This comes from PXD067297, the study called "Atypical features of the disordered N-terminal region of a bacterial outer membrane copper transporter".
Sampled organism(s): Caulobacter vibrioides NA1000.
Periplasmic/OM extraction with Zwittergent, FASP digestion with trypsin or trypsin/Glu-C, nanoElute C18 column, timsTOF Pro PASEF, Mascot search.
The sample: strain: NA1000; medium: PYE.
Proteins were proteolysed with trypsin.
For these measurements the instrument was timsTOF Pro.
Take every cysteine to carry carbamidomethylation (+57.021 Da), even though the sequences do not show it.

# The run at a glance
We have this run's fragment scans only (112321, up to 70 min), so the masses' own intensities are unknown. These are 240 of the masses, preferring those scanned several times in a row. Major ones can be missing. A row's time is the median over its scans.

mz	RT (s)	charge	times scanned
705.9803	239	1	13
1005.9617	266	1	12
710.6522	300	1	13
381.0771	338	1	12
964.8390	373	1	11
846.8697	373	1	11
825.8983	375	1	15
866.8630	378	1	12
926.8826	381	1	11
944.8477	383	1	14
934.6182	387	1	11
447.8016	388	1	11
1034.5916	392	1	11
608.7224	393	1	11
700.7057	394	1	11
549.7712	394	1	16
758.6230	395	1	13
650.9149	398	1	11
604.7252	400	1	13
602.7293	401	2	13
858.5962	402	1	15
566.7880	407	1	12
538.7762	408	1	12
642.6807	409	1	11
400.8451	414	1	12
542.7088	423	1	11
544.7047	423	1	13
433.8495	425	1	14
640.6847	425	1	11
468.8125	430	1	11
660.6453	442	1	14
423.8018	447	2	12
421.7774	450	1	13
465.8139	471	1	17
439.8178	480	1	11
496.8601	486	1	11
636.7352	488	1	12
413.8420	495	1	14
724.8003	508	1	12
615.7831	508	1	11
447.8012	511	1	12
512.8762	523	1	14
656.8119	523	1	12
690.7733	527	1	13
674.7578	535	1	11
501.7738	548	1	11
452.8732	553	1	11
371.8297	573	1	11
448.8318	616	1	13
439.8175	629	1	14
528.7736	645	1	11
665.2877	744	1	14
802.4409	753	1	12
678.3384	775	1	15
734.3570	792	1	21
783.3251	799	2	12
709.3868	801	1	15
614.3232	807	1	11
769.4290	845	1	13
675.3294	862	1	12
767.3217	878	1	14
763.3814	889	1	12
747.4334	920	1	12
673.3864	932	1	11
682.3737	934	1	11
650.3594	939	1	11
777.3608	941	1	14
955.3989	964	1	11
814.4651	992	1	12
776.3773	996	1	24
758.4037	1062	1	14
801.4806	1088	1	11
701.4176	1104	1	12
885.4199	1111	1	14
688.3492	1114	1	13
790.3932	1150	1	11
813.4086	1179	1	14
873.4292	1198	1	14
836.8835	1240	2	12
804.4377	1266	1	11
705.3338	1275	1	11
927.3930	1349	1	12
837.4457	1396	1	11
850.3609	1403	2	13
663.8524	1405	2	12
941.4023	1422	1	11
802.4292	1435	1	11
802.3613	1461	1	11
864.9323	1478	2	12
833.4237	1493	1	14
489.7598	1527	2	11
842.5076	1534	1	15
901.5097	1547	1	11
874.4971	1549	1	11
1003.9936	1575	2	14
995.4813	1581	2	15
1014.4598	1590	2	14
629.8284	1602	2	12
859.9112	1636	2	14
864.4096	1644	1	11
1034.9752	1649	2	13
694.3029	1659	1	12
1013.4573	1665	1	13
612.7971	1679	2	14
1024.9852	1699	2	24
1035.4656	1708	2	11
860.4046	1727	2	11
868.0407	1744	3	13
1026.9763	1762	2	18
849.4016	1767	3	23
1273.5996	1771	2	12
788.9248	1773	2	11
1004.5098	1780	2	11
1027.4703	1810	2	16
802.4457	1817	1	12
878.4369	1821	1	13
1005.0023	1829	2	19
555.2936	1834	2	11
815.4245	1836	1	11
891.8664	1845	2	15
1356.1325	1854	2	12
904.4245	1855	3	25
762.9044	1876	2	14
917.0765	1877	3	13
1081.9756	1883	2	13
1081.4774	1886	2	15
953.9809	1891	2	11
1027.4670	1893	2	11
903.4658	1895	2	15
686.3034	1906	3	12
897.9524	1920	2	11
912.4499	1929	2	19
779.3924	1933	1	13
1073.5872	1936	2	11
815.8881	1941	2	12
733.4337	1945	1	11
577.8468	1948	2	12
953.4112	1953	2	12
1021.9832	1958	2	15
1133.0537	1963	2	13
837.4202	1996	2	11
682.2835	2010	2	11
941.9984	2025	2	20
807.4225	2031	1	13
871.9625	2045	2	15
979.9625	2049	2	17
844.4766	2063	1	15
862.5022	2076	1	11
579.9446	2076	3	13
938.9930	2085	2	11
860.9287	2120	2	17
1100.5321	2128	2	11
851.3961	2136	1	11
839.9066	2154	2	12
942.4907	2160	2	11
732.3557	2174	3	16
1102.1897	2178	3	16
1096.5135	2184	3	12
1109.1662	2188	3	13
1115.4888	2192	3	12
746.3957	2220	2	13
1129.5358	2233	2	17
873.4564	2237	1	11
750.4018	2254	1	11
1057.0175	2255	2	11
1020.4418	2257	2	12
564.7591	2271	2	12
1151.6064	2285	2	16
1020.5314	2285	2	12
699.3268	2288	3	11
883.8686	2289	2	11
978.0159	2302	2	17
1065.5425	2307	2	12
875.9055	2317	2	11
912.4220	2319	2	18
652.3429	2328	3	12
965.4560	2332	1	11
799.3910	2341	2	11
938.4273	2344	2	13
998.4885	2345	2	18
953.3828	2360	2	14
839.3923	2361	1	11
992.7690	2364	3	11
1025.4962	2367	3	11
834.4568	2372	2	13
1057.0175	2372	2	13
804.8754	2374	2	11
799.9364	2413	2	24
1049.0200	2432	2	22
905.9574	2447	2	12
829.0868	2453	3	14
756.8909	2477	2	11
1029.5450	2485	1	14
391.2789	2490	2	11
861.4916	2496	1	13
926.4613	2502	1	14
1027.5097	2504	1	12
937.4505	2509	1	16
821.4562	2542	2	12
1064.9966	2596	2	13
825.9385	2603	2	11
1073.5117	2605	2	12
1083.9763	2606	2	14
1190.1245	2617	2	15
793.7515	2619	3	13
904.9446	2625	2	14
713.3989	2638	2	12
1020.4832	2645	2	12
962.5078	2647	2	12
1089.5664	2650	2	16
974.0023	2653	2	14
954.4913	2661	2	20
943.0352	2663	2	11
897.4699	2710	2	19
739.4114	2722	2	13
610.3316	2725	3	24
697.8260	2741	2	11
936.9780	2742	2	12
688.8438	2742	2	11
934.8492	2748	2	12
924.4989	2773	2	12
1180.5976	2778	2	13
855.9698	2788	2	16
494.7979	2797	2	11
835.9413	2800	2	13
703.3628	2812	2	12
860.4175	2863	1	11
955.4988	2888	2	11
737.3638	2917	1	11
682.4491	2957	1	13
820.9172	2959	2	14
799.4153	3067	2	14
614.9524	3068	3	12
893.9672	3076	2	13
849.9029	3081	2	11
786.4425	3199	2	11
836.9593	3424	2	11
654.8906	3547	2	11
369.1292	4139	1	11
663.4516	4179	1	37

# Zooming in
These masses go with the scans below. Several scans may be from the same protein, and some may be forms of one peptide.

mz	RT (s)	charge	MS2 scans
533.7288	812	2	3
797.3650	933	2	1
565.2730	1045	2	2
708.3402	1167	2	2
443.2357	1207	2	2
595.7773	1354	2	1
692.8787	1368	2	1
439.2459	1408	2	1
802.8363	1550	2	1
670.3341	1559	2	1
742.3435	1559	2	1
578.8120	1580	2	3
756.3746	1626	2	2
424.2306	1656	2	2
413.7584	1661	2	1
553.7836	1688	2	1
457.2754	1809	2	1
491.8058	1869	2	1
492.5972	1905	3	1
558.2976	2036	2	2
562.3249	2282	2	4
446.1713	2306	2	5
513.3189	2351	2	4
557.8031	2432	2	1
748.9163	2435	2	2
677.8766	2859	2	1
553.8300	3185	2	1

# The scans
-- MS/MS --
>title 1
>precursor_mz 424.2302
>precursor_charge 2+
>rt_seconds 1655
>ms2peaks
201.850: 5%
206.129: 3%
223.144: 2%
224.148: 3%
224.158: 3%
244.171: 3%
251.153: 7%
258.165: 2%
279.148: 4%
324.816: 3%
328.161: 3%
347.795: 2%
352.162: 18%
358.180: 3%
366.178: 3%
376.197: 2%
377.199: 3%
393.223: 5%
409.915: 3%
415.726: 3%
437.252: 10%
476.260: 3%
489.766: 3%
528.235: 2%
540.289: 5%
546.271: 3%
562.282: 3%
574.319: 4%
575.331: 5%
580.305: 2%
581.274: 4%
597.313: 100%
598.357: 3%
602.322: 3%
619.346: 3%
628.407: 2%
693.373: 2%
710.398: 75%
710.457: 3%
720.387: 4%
Marked peaks:
y3 +FAR 393.22
y4 +F 540.29
y5 +G 597.31
y6 +L 710.40
b2 +HL 251.15
y3-NH3 376.20
y6-NH3 693.37
int FFA 366.18
Possible peptides:
  HLGFFAR [99%]
Protein: Phosphoglycerate mutase (CCNA_02152, A0A0H3C9Z2)

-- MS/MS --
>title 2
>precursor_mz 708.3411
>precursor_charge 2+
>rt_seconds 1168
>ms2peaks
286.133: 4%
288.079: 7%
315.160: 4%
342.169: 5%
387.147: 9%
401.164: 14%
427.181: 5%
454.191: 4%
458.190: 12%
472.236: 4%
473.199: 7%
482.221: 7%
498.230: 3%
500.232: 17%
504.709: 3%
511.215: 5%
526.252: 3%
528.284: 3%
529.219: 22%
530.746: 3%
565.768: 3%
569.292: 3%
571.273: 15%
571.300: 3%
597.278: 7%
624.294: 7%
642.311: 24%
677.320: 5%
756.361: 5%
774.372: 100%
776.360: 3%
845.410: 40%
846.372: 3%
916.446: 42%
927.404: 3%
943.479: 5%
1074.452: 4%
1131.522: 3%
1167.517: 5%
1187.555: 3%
Marked peaks:
y6 677.32
y7 +P 774.37
y8 +A 845.41
y9 +A 916.45
y11²⁺ +DV 565.77
y12 +G 1187.56
b4 401.16
b5 +V 500.23
b6 +A 571.27
b7 +A 642.31
y7-H2O 756.36
b5-H2O 482.22
b7-H2O 624.29
a5 472.24
int DGDV 387.15
Possible peptides:
  LDGDVAAPTGEQSR [99%]
Protein: ATP phosphoribosyltransferase regulatory subunit (CCNA_03627, A0A0H3CDV1)

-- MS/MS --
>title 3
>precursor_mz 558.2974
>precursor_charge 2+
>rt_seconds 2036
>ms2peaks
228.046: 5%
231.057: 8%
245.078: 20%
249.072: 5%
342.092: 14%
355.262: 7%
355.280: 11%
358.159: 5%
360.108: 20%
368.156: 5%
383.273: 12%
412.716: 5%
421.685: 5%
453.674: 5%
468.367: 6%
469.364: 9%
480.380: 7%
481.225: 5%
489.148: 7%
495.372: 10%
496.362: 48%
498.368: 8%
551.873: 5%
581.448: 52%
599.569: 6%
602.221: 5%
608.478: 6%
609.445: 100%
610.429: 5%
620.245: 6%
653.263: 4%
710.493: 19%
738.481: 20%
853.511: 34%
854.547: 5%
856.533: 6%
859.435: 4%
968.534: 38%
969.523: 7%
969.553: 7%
Marked peaks:
y5 620.25
b3 +RLI 383.27
b4 +L 496.36
b5 +I 609.45
b6 +E 738.48
b7 +D 853.51
b8 +D 968.53
y2-H2O 245.08
y3-H2O 360.11
y4-H2O 489.15
y5-H2O 602.22
a3 355.28
a4 468.37
a5 581.45
a6 710.49
int IED 358.16
Possible peptides:
  RLILIEDDE [99%]
Protein: Two-component response regulator protein (CCNA_01845, A0A0H3C8Y0)

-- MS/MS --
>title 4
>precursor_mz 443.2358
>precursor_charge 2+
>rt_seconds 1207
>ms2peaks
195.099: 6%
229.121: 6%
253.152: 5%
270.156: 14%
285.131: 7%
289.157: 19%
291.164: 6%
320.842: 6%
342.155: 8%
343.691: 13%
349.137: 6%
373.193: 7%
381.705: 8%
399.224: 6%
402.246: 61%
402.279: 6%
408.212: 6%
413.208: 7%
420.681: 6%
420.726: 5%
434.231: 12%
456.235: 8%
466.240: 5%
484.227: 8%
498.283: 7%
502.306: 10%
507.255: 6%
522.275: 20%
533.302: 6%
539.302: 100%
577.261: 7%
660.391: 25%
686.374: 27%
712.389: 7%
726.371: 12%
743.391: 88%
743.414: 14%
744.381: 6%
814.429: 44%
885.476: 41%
Marked peaks:
y2 +NR 289.16
y3 +L 402.25
y4 +H 539.30
y4²⁺ 270.16
y5 +F 686.37
y5²⁺ 343.69
y6 +G 743.39
y7 +A 814.43
b5 484.23
y4-NH3 522.28
y6-NH3 726.37
a5 456.24
precursor-H2O²⁺ 434.23
int FH 285.13
int GFH 342.16
Possible peptides:
  AAGFHLNR [99%]
Protein: Phosphoserine phosphatase (CCNA_02182, A0A0H3C974)

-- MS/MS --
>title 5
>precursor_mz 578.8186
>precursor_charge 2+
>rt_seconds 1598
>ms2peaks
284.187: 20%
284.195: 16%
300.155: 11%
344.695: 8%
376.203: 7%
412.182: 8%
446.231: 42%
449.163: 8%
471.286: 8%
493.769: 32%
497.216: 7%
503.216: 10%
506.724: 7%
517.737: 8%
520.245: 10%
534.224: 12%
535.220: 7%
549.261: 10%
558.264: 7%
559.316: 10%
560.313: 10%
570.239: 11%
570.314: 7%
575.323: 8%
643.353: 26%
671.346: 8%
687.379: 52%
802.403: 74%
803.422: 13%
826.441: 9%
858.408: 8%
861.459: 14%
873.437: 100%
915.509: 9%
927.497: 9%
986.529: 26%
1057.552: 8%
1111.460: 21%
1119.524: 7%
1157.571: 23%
Marked peaks:
y4 446.23
y5 +I 559.32
y6 +Q 687.38
y7 +D 802.40
y8 +A 873.44
y9 +I 986.53
y9²⁺ 493.77
y10 +A 1057.55
b3 +VAI 284.20
precursor-NH3²⁺ 570.31
int IAD 300.16
Possible peptides:
  VAIADQIAAER [99%]
Protein: Threo-3-hydroxyaspartate ammonia-lyase (CCNA_03203, A0A0H3CCI7)

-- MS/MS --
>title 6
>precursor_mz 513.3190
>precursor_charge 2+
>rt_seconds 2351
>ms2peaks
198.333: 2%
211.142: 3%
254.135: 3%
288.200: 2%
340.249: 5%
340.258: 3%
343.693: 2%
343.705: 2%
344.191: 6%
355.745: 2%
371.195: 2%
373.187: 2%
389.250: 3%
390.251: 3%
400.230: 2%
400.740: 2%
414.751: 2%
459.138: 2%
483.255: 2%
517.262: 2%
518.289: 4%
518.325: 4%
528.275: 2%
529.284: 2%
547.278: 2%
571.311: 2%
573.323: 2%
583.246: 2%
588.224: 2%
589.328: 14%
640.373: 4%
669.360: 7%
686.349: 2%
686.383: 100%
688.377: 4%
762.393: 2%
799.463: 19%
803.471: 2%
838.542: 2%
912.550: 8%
Marked peaks:
y2 +LR 288.20
y3 +T 389.25
y4 +E 518.29
y5 +A 589.33
y6 +P 686.38
y6²⁺ 343.69
y7 +L 799.46
y7²⁺ 400.23
y8 +L 912.55
b3 +LLL 340.26
y5-H2O 571.31
y6-NH3 669.36
int LP 211.14
Possible peptides:
  LLLPAETLR [99%]
Protein: Uncharacterized protein (CCNA_02986, A0A0H3CB51)

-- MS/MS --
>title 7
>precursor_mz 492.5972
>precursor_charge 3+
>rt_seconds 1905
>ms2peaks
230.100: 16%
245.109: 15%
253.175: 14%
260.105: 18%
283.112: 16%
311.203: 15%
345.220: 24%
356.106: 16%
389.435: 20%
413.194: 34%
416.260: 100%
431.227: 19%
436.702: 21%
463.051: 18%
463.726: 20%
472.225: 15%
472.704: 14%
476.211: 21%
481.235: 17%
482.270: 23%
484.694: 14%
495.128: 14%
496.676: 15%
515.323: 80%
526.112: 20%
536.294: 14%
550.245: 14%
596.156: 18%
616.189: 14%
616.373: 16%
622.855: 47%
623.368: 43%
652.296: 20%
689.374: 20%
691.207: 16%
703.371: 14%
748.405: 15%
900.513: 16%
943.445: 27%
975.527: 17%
Marked peaks:
y3 +VAR 345.22
y4 +A 416.26
y5 +V 515.32
y6 +T 616.37
y9 +PDF 975.53
y11²⁺ +LR 622.86
b8²⁺ 481.24
y8-NH3²⁺ 431.23
b8-H2O 943.45
b8-H2O²⁺ 472.23
int LRPD 482.27
Possible peptides:
  ACLRPDFTVAVAR [99%]
Protein: ATP phosphoribosyltransferase regulatory subunit (CCNA_03627, A0A0H3CDV1)

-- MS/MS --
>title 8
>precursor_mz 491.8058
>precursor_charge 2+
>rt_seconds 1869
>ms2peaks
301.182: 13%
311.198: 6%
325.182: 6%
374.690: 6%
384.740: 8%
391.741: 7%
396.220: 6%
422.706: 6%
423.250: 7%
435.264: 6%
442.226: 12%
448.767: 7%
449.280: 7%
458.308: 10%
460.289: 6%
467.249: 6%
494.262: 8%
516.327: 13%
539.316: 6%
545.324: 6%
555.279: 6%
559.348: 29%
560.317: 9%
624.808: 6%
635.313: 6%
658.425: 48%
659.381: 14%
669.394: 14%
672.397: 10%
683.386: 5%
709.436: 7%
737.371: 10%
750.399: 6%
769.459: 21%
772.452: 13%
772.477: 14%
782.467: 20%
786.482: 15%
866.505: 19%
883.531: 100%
Marked peaks:
y4 458.31
y5 +T 559.35
y6 +V 658.43
y7 +Q 786.48
y8 +P 883.53
b3 +VPQ 325.18
y7-NH3 769.46
y7-H2O²⁺ 384.74
y8-NH3 866.51
Possible peptides:
  VPQVTAVLR [99%]
Protein: Uncharacterized protein (CCNA_02986, A0A0H3CB51)

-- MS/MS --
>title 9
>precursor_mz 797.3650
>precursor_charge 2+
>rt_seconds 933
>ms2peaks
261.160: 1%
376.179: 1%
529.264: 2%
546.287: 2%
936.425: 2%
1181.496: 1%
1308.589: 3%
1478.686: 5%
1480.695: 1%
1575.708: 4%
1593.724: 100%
Marked peaks:
y2 +NK 261.16
y3 +D 376.18
y5 +VA 546.29
y9 936.43
y12 +KDE 1308.59
y14 +GL 1478.69
b5 529.26
precursor 1593.72
Possible peptides:
  DGLKDESSSEVADNK [90%]
Protein: Sec-independent protein translocase protein TatA (tatA, B8GX57)

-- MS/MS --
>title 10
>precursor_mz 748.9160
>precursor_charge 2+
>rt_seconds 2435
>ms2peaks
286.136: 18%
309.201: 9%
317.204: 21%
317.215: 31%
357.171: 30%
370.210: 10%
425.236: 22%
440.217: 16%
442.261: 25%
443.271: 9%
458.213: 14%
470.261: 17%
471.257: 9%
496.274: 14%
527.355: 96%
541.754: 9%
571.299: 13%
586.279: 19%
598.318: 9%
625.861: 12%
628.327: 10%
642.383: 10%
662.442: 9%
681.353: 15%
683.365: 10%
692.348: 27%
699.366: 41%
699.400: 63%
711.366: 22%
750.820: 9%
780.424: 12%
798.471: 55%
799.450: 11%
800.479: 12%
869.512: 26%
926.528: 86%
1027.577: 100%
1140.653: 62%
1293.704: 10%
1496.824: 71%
Marked peaks:
y3 +LGK 317.22
y5 +PI 527.36
y6 +D 642.38
y7 +G 699.40
y8 +V 798.47
y9 +A 869.51
y10 +G 926.53
y11 +T 1027.58
y12 +L 1140.65
b3 +LDG 286.14
b4 +A 357.17
b5 +L 470.26
b6 +T 571.30
b7 +G 628.33
b8 +A 699.37
b14 1293.70
y14-H2O²⁺ 625.86
y15-H2O²⁺ 683.37
b8-H2O 681.35
b9-H2O 780.42
a5 442.26
precursor 1496.82
Possible peptides:
  LDGALTGAVGDPILGK [99%]
Protein: Phosphoserine phosphatase (CCNA_02182, A0A0H3C974)

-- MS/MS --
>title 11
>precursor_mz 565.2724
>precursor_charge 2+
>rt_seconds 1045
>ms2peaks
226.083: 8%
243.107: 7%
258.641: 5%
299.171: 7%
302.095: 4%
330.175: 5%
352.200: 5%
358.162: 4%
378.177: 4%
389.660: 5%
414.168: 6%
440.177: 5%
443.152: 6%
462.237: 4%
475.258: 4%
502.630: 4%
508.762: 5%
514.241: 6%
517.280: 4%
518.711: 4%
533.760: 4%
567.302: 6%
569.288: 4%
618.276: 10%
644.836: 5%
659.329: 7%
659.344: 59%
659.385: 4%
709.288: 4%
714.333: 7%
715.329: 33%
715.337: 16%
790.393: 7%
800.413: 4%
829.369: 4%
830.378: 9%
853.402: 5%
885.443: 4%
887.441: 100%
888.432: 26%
Marked peaks:
y4 475.26
y6 +PS 659.34
y6²⁺ 330.18
y7 +M 790.39
y8 +P 887.44
b3 +NGA 243.11
b3-NH3 226.08
b8-NH3 709.29
Possible peptides:
  NGAPMPSAQTR [70%]
Protein: Polyphosphate kinase (ppk1, A0A0H3C7E3), if the peptide is right

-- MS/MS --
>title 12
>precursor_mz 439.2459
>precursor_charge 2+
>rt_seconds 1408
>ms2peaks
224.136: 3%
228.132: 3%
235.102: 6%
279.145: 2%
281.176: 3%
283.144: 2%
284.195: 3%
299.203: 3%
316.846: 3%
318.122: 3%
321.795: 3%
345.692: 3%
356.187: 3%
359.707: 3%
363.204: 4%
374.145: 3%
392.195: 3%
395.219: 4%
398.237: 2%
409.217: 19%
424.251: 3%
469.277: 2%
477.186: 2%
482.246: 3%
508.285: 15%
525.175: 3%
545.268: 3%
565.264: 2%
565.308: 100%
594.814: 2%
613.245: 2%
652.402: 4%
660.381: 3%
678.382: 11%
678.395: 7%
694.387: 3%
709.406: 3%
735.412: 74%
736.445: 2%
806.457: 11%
Marked peaks:
y3 +AYR 409.22
y4 +V 508.29
y5 +G 565.31
y6 +L 678.40
y7 +G 735.41
y8 +A 806.46
b6 469.28
y3-NH3 392.20
y8-NH3²⁺ 395.22
int GLG 228.13
Possible peptides:
  AAGLGVAYR [99%]
Protein: Phosphoserine phosphatase (CCNA_02182, A0A0H3C974)

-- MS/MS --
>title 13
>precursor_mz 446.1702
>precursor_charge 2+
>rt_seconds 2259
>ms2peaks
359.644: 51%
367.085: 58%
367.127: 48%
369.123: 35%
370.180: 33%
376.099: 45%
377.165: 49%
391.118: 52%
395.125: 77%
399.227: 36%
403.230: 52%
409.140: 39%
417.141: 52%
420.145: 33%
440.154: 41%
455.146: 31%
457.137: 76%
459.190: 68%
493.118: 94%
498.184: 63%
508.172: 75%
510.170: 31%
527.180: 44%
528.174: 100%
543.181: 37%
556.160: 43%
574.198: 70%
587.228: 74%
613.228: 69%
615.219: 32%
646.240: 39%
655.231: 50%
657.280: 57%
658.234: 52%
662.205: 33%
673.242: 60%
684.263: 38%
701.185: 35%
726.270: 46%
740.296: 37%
Marked peaks: nothing assigned
Possible peptides: unassigned

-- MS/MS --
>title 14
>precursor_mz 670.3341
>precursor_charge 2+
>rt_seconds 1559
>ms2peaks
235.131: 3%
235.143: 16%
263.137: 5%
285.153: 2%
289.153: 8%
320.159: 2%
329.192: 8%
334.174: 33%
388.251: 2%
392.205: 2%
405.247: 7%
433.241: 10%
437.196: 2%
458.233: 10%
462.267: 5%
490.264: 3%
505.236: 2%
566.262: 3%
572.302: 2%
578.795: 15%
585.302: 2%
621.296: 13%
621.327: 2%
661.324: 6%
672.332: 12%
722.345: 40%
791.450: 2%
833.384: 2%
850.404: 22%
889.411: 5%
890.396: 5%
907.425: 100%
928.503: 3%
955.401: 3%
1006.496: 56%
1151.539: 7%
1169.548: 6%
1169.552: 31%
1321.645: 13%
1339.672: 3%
Marked peaks:
y3 +GPR 329.19
y4 +E 458.23
y5 +Y 621.30
y6 +T 722.35
y7 +Q 850.40
y8 +G 907.43
y9 +V 1006.50
y10 +Y 1169.55
b3 +GIY 334.17
b4 +V 433.24
b5 +G 490.26
y7-NH3 833.38
y8-H2O 889.41
y8-NH3 890.40
y10-H2O 1151.54
a4 405.25
a5 462.27
precursor-H2O²⁺ 661.32
int YV-CO 235.14
int YV 263.14
int VGQ 285.15
int YVG 320.16
Possible peptides:
  GIYVGQTYEGPR [99%]
Protein: Lipoprotein (CCNA_01534, A0A0H3C865)

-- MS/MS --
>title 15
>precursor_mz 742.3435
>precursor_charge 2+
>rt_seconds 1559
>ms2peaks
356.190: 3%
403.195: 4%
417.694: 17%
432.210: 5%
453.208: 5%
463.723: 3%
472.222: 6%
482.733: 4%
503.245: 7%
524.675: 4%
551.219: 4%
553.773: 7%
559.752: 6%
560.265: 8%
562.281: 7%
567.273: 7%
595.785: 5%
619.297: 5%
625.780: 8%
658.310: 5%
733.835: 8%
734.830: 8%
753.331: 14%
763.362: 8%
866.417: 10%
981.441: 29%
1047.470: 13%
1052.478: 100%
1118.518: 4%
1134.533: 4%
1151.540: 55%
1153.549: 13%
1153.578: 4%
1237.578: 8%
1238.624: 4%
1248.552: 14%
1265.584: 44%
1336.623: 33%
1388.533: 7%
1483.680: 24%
Marked peaks:
y4 432.21
y5 +A 503.25
b5 567.27
b7 +AD 753.33
b8 +L 866.42
b9 +D 981.44
b10 +A 1052.48
b11 +V 1151.54
b12 +N 1265.58
b13 +A 1336.62
b11-NH3 1134.53
b12-NH3 1248.55
precursor-NH3²⁺ 733.84
precursor 1483.68
int AVNA 356.19
Possible peptides:
  FAPNHADLDAVNAE [99%]
Protein: D-xylose 1-dehydrogenase (CCNA_02738, A0A0H3C9W0)

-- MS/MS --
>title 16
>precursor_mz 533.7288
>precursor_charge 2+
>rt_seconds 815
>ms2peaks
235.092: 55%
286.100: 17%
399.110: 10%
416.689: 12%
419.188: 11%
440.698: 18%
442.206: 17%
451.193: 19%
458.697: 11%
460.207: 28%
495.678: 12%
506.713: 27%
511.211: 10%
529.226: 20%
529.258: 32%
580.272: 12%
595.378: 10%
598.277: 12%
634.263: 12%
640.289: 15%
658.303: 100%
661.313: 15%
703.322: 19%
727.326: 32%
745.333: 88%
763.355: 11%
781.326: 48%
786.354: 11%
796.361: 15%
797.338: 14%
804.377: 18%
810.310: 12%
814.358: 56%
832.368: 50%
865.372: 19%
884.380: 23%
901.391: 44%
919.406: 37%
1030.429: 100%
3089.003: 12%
Marked peaks:
y2 +SE 235.09
y7 781.33
b5 529.26
b6 +E 658.30
b7 +S 745.33
b8 +S 832.37
b8²⁺ 416.69
b9 +S 919.41
b9²⁺ 460.21
b6-H2O 640.29
b7-H2O 727.33
b8-H2O 814.36
b9-H2O 901.39
b9-H2O²⁺ 451.19
a8 804.38
Possible peptides:
  DGLKDESSSE [99%]
Protein: Sec-independent protein translocase protein TatA (tatA, B8GX57)

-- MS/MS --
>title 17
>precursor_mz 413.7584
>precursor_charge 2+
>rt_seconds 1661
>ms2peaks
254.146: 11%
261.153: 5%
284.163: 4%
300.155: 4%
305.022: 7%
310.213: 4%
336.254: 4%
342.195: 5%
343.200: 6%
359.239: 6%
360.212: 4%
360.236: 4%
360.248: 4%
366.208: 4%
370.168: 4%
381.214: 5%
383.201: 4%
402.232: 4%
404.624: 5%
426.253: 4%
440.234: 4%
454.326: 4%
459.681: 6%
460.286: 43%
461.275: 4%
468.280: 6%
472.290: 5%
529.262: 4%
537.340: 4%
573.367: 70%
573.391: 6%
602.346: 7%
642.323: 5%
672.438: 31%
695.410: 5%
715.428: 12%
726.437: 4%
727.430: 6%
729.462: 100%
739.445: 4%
Marked peaks:
y3 +LAR 359.24
y4 +T 460.29
y5 +I 573.37
y6 +V 672.44
y7 +G 729.46
b3 +PGV 254.15
b5 +IT 468.28
Possible peptides:
  PGVITLAR [99%]
Protein: Phosphoglycerate mutase (CCNA_02152, A0A0H3C9Z2)

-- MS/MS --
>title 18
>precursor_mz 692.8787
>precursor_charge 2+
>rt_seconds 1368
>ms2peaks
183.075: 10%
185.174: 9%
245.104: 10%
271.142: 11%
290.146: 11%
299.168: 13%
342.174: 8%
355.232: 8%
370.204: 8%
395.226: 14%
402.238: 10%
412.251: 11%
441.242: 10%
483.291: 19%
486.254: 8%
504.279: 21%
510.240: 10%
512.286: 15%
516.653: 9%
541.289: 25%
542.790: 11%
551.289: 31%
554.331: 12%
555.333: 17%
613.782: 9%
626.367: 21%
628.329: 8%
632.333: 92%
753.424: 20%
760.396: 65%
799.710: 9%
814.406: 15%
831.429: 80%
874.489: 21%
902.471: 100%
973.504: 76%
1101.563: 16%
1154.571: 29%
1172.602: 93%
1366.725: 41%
Marked peaks:
y2 +DR 290.15
y4 +TL 504.28
y6 +GA 632.33
y7 +Q 760.40
y8 +A 831.43
y9 +A 902.47
y10 +A 973.50
y11 +Q 1101.56
y11²⁺ 551.29
y12 +A 1172.60
b4 412.25
b5 +A 483.29
b6 +A 554.33
b8 +AQ 753.42
y8-NH3 814.41
y12-H2O 1154.57
b4-NH3 395.23
int AQA 271.14
int AQAA 342.17
Possible peptides:
  IVAQAAAQGATLDR [99%]
Protein: Threo-3-hydroxyaspartate ammonia-lyase (CCNA_03203, A0A0H3CCI7)

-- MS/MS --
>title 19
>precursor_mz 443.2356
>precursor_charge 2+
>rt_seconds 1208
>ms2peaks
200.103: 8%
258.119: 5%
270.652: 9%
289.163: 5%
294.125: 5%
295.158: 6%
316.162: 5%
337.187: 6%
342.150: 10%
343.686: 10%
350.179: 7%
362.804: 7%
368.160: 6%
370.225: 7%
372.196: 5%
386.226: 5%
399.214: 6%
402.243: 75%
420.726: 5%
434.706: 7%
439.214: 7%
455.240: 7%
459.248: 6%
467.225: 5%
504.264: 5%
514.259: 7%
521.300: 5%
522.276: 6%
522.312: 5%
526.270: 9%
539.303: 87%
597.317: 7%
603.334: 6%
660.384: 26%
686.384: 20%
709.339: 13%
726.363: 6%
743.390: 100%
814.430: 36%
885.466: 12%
Same precursor as scan 4 and at about the same time. Shared peaks include that scan's y2, y3, y4, y5, y5²⁺, y6 and y7.
Marked peaks:
y2 +NR 289.16
y3 +L 402.24
y4 +H 539.30
y5 +F 686.38
y5²⁺ 343.69
y6 +G 743.39
y6²⁺ 372.20
y7 +A 814.43
b3 +AAG 200.10
b6 +FHL 597.32
y4-NH3 522.28
y6-NH3 726.36
y7-NH3²⁺ 399.21
precursor 885.47
int GFHL 455.24
Possible peptides:
  AAGFHLNR [99%]
Protein: Phosphoserine phosphatase (CCNA_02182, A0A0H3C974)

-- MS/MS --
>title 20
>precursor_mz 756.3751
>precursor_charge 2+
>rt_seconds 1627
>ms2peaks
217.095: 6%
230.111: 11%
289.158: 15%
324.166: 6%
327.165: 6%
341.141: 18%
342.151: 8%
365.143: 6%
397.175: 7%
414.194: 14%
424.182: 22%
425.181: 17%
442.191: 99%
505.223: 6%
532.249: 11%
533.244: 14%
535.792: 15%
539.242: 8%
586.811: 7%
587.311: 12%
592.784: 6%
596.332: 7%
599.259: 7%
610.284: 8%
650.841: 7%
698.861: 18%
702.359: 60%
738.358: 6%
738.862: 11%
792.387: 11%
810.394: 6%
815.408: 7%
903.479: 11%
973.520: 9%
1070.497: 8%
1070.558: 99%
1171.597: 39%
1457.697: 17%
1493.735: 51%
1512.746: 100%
Marked peaks:
y2 +NR 289.16
y5 +GAD 532.25
y7 +GL 702.36
y10 +ASL 973.52
y11 +P 1070.56
y11²⁺ 535.79
y12 +T 1171.60
y14²⁺ +PQ 698.86
b3 +DPQ 341.14
b4 +T 442.19
b5 +P 539.24
b6 +A 610.28
b8 +SL 810.39
b4-H2O 424.18
b8-H2O 792.39
int QT 230.11
int PQT 327.17
Possible peptides:
  DPQTPASLGLGADNR [99%]
Protein: Uncharacterized protein (CCNA_02986, A0A0H3CB51)

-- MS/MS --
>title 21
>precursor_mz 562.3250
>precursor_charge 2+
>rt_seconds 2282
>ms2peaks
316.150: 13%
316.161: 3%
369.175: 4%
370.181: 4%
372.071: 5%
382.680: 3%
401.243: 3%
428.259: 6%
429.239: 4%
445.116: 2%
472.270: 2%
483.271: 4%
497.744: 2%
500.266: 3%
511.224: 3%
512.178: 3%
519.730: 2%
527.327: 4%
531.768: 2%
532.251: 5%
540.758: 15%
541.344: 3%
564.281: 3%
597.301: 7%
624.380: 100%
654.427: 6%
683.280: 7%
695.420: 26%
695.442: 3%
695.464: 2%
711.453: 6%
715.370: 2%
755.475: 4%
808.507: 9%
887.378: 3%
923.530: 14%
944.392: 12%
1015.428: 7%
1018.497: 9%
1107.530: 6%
Marked peaks:
y5 527.33
y6 +P 624.38
y7 +A 695.42
y8 +L 808.51
y9 +D 923.53
b3 +SLD 316.15
b4 +L 429.24
b5 +A 500.27
Possible peptides:
  SLDLAPPLAAR [99%]
Protein: ATP phosphoribosyltransferase regulatory subunit (CCNA_03627, A0A0H3CDV1)

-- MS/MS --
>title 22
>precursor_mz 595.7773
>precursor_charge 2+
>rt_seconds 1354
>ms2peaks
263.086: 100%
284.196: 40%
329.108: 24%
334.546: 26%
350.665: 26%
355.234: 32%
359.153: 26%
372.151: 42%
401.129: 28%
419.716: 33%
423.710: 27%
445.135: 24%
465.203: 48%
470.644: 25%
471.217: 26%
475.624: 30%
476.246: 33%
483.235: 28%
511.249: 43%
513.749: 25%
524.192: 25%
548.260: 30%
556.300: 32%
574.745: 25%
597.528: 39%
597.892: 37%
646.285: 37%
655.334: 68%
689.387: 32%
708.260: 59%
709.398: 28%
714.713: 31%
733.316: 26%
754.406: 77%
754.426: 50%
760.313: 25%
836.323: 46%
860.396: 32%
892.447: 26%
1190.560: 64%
Marked peaks:
y2 +DE 263.09
y7 708.26
y8 +Q 836.32
b3 +AVL 284.20
b4 +A 355.23
b7 +QGD 655.33
b8 +V 754.41
int GDVS 359.15
int AQGD 372.15
Possible peptides:
  AVLAQGDVSSDE [99%]
Protein: D-xylose 1-dehydrogenase (CCNA_02738, A0A0H3C9W0)

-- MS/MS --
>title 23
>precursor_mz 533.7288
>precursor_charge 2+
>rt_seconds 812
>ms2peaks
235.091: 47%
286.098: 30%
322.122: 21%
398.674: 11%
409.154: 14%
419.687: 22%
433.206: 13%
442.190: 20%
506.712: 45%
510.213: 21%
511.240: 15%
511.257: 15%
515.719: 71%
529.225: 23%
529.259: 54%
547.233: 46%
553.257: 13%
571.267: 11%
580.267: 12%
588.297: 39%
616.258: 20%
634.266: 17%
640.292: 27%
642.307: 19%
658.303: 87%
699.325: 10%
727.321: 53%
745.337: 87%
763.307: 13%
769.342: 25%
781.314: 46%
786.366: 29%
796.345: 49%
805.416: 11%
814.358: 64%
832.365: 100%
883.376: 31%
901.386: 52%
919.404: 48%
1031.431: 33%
The same precursor as scan 16 and at about the same time. The peaks in common include scan 16's b5, b6, b7, b8, b9, y2 and y7.
Marked peaks:
y2 +SE 235.09
y3 +S 322.12
y4 +S 409.15
y7 +KDE 781.31
b5 529.26
b6 +E 658.30
b7 +S 745.34
b8 +S 832.37
b9 +S 919.40
y7-H2O 763.31
b5-H2O 511.26
b6-H2O 640.29
b7-H2O 727.32
b8-H2O 814.36
b9-H2O 901.39
Possible peptides:
  DGLKDESSSE [99%]
Protein: Sec-independent protein translocase protein TatA (tatA, B8GX57)

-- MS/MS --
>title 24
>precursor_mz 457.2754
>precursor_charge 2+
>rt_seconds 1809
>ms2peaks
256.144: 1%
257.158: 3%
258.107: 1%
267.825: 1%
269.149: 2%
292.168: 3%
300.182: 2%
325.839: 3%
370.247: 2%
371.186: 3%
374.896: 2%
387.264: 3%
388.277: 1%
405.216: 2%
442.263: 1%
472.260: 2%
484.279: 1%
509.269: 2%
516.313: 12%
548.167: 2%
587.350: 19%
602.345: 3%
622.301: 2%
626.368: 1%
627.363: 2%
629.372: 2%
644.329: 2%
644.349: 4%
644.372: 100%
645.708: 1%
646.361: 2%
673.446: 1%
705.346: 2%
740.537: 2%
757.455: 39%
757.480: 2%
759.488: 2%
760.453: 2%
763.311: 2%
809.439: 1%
Marked peaks:
y4 516.31
y5 +A 587.35
y6 +G 644.37
y7 +I 757.46
y2-NH3 257.16
y3-NH3 370.25
b6-H2O 509.27
int GAE 258.11
Possible peptides:
  GVIGAELVR [99%]
Protein: Uncharacterized protein (CCNA_02986, A0A0H3CB51)

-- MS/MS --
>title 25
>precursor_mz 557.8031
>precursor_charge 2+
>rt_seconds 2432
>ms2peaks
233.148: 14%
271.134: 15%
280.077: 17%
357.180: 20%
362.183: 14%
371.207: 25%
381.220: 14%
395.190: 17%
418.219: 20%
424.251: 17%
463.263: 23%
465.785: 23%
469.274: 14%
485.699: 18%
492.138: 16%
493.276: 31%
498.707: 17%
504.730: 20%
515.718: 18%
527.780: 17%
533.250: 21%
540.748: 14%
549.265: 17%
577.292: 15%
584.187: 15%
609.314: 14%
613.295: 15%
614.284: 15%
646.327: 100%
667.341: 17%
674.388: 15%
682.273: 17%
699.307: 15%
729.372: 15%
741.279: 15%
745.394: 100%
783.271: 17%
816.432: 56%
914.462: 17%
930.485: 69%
Marked peaks:
y3 +GWR 418.22
y4 +D 533.25
y5 +L 646.33
y6 +V 745.39
y7 +A 816.43
y8 +N 930.49
b5 469.27
Possible peptides:
  ALNAVLDGWR [99%]
Protein: ATP phosphoribosyltransferase regulatory subunit (CCNA_03627, A0A0H3CDV1)

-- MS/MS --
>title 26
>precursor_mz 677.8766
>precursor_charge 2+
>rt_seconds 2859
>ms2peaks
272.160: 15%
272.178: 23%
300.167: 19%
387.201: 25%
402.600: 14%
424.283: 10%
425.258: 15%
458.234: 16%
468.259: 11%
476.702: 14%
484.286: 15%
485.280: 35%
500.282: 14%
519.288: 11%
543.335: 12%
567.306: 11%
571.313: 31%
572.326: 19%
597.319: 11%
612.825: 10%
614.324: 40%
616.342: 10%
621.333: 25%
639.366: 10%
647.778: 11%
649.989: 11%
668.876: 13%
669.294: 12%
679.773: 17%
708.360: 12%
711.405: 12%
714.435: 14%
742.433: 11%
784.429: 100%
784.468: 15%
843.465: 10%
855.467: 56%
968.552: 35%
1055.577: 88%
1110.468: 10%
Marked peaks:
y5 485.28
y6 +E 614.32
y8 +GI 784.43
y9 +A 855.47
y10 +L 968.55
y11 +S 1055.58
y12²⁺ +W 621.33
b2 +LW 300.17
b3 +S 387.20
b4 +L 500.28
b5 +A 571.31
y5-NH3 468.26
y11-H2O²⁺ 519.29
y12-NH3²⁺ 612.83
a2 272.18
precursor-H2O²⁺ 668.88
int SLA 272.16
int WSLA 458.23
Possible peptides:
  LWSLAGIEPVGGR [99%]
Protein: ATP phosphoribosyltransferase regulatory subunit (CCNA_03627, A0A0H3CDV1)

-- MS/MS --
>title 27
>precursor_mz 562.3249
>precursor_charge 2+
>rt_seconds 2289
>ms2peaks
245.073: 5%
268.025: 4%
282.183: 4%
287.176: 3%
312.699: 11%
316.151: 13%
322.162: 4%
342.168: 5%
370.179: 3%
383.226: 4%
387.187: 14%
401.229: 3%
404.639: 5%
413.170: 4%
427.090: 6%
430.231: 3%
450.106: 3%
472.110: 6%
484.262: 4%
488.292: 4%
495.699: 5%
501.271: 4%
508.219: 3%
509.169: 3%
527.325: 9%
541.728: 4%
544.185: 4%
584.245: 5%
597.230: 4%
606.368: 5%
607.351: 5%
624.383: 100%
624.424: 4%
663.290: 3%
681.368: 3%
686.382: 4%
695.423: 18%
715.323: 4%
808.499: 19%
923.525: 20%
Same precursor as scan 21 and at about the same time. Recurring here: that scan's b3, y5, y6, y7, y8 and y9.
Marked peaks:
y5 527.33
y6 +P 624.38
y6²⁺ 312.70
y7 +A 695.42
y8 +L 808.50
y9 +D 923.53
b3 +SLD 316.15
y6-NH3 607.35
int LAP 282.18
Possible peptides:
  SLDLAPPLAAR [99%]
Protein: ATP phosphoribosyltransferase regulatory subunit (CCNA_03627, A0A0H3CDV1)

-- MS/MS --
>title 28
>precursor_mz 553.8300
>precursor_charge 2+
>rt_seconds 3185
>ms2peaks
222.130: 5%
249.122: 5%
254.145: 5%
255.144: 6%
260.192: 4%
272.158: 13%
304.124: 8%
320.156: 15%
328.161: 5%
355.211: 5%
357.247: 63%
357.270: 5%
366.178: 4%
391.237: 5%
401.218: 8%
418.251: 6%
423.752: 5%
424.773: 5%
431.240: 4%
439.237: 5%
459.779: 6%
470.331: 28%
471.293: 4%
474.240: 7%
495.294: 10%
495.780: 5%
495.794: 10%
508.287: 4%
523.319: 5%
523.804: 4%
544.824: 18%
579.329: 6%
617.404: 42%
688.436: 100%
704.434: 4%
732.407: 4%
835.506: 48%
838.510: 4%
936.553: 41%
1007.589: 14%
Marked peaks:
y2 +LK 260.19
y3 +P 357.25
y4 +L 470.33
y5 +F 617.40
y6 +A 688.44
y7 +F 835.51
y7²⁺ 418.25
y8 +T 936.55
y9 +A 1007.59
b3 +VAT 272.16
y8-H2O²⁺ 459.78
y9-H2O²⁺ 495.29
y9-NH3²⁺ 495.78
b3-H2O 254.15
b4-H2O 401.22
b7-H2O 732.41
precursor-H2O²⁺ 544.82
int TF 249.12
int ATF 320.16
int FAF 366.18
int FLPL 471.29
y9-H2O²⁺ isotope 495.79
Possible peptides:
  VATFAFLPLK [99%]
Protein: Uncharacterized protein (CCNA_02986, A0A0H3CB51)

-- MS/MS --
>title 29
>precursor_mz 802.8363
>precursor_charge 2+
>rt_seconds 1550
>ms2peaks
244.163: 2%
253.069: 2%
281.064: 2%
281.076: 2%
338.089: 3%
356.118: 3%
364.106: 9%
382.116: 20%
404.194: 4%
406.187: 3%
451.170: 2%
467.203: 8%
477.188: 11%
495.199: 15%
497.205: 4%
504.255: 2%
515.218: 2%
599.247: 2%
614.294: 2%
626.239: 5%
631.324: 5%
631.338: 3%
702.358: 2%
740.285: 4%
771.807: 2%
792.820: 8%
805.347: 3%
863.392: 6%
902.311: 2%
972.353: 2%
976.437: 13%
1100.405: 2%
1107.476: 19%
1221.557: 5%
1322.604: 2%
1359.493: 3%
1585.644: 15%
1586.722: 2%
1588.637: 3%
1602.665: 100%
Marked peaks: nothing assigned
Possible peptides: unknown

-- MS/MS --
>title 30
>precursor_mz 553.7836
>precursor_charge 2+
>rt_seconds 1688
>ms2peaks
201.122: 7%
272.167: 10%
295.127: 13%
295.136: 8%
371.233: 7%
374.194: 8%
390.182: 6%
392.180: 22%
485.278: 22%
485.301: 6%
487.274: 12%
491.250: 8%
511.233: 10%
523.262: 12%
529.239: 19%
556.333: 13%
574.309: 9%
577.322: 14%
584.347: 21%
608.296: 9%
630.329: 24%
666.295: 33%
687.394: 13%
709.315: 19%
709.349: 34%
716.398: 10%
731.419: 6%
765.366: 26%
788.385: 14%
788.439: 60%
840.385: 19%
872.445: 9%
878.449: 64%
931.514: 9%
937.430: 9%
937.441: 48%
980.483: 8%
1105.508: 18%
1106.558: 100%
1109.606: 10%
Marked peaks:
y2 +FE 295.13
y3 +P 392.18
y4 +H 529.24
y5 +H 666.30
y6 +V 765.37
y7 +L 878.45
y4-H2O 511.23
a2 201.12
precursor 1106.56
int VHH 374.19
int LVHH 487.27
Possible peptides:
  DILVHHPFE [99%]
Protein: Polyphosphate kinase (ppk1, A0A0H3C7E3)

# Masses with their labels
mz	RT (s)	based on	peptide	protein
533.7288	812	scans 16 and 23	DGLKDESSSE	tatA
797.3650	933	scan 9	DGLKDESSSEVADNK	tatA
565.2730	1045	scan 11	NGAPMPSAQTR (uncertain)	ppk1, if the peptide is right
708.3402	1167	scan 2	LDGDVAAPTGEQSR	ATP phosphoribosyltransferase regulatory subunit (A0A0H3CDV1)
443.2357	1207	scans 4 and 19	AAGFHLNR	Phosphoserine phosphatase (A0A0H3C974)
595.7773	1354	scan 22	AVLAQGDVSSDE	D-xylose 1-dehydrogenase (A0A0H3C9W0)
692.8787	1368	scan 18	IVAQAAAQGATLDR	Threo-3-hydroxyaspartate ammonia-lyase (A0A0H3CCI7)
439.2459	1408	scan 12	AAGLGVAYR	Phosphoserine phosphatase (A0A0H3C974)
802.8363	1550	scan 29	unlabelled	-
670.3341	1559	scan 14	GIYVGQTYEGPR	Lipoprotein (A0A0H3C865)
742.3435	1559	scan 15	FAPNHADLDAVNAE	D-xylose 1-dehydrogenase (A0A0H3C9W0)
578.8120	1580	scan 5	VAIADQIAAER	Threo-3-hydroxyaspartate ammonia-lyase (A0A0H3CCI7)
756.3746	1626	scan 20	DPQTPASLGLGADNR	Uncharacterized protein (A0A0H3CB51)
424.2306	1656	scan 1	HLGFFAR	Phosphoglycerate mutase (A0A0H3C9Z2)
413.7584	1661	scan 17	PGVITLAR	Phosphoglycerate mutase (A0A0H3C9Z2)
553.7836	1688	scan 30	DILVHHPFE	ppk1
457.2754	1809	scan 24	GVIGAELVR	Uncharacterized protein (A0A0H3CB51)
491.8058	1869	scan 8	VPQVTAVLR	Uncharacterized protein (A0A0H3CB51)
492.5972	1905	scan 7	ACLRPDFTVAVAR	ATP phosphoribosyltransferase regulatory subunit (A0A0H3CDV1)
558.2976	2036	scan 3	RLILIEDDE	Two-component response regulator protein (A0A0H3C8Y0)
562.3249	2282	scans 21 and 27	SLDLAPPLAAR	ATP phosphoribosyltransferase regulatory subunit (A0A0H3CDV1)
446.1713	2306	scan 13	unlabelled	-
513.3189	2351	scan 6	LLLPAETLR	Uncharacterized protein (A0A0H3CB51)
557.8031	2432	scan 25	ALNAVLDGWR	ATP phosphoribosyltransferase regulatory subunit (A0A0H3CDV1)
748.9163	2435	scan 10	LDGALTGAVGDPILGK	Phosphoserine phosphatase (A0A0H3C974)
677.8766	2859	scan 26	LWSLAGIEPVGGR	ATP phosphoribosyltransferase regulatory subunit (A0A0H3CDV1)
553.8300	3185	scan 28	VATFAFLPLK	Uncharacterized protein (A0A0H3CB51)

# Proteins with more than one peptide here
- Scans 1 and 17: 2 peptides of Phosphoglycerate mutase (CCNA_02152, A0A0H3C9Z2). These scans cover residues 31-38 and 134-140 of its 219 residues.
- Scans 2, 7, 21, 25, 26 and 27: 5 peptides of ATP phosphoribosyltransferase regulatory subunit (CCNA_03627, A0A0H3CDV1). These scans cover residues 71-83, 167-177, 192-205, 225-237 and 293-302 of its 386 residues.
- Scans 4, 10, 12 and 19: 3 peptides of Phosphoserine phosphatase (CCNA_02182, A0A0H3C974). These scans cover residues 185-192, 199-214 and 250-258 of its 292 residues.
- Scans 5 and 18: 2 peptides of Threo-3-hydroxyaspartate ammonia-lyase (CCNA_03203, A0A0H3CCI7). These scans cover residues 129-139 and 163-176 of its 325 residues.
- Scans 6, 8, 20, 24 and 28: 5 peptides of Uncharacterized protein (CCNA_02986, A0A0H3CB51). These scans cover residues 132-140, 393-401, 549-558, 589-597 and 609-623 of its 639 residues.
- Scans 9, 16 and 23: 2 peptides of Sec-independent protein translocase protein TatA (tatA, B8GX57). These scans cover residues 42-56 of its 74 residues.
- Scans 15 and 22: 2 peptides of D-xylose 1-dehydrogenase (CCNA_02738, A0A0H3C9W0). These scans cover residues 67-78 and 105-118 of its 273 residues.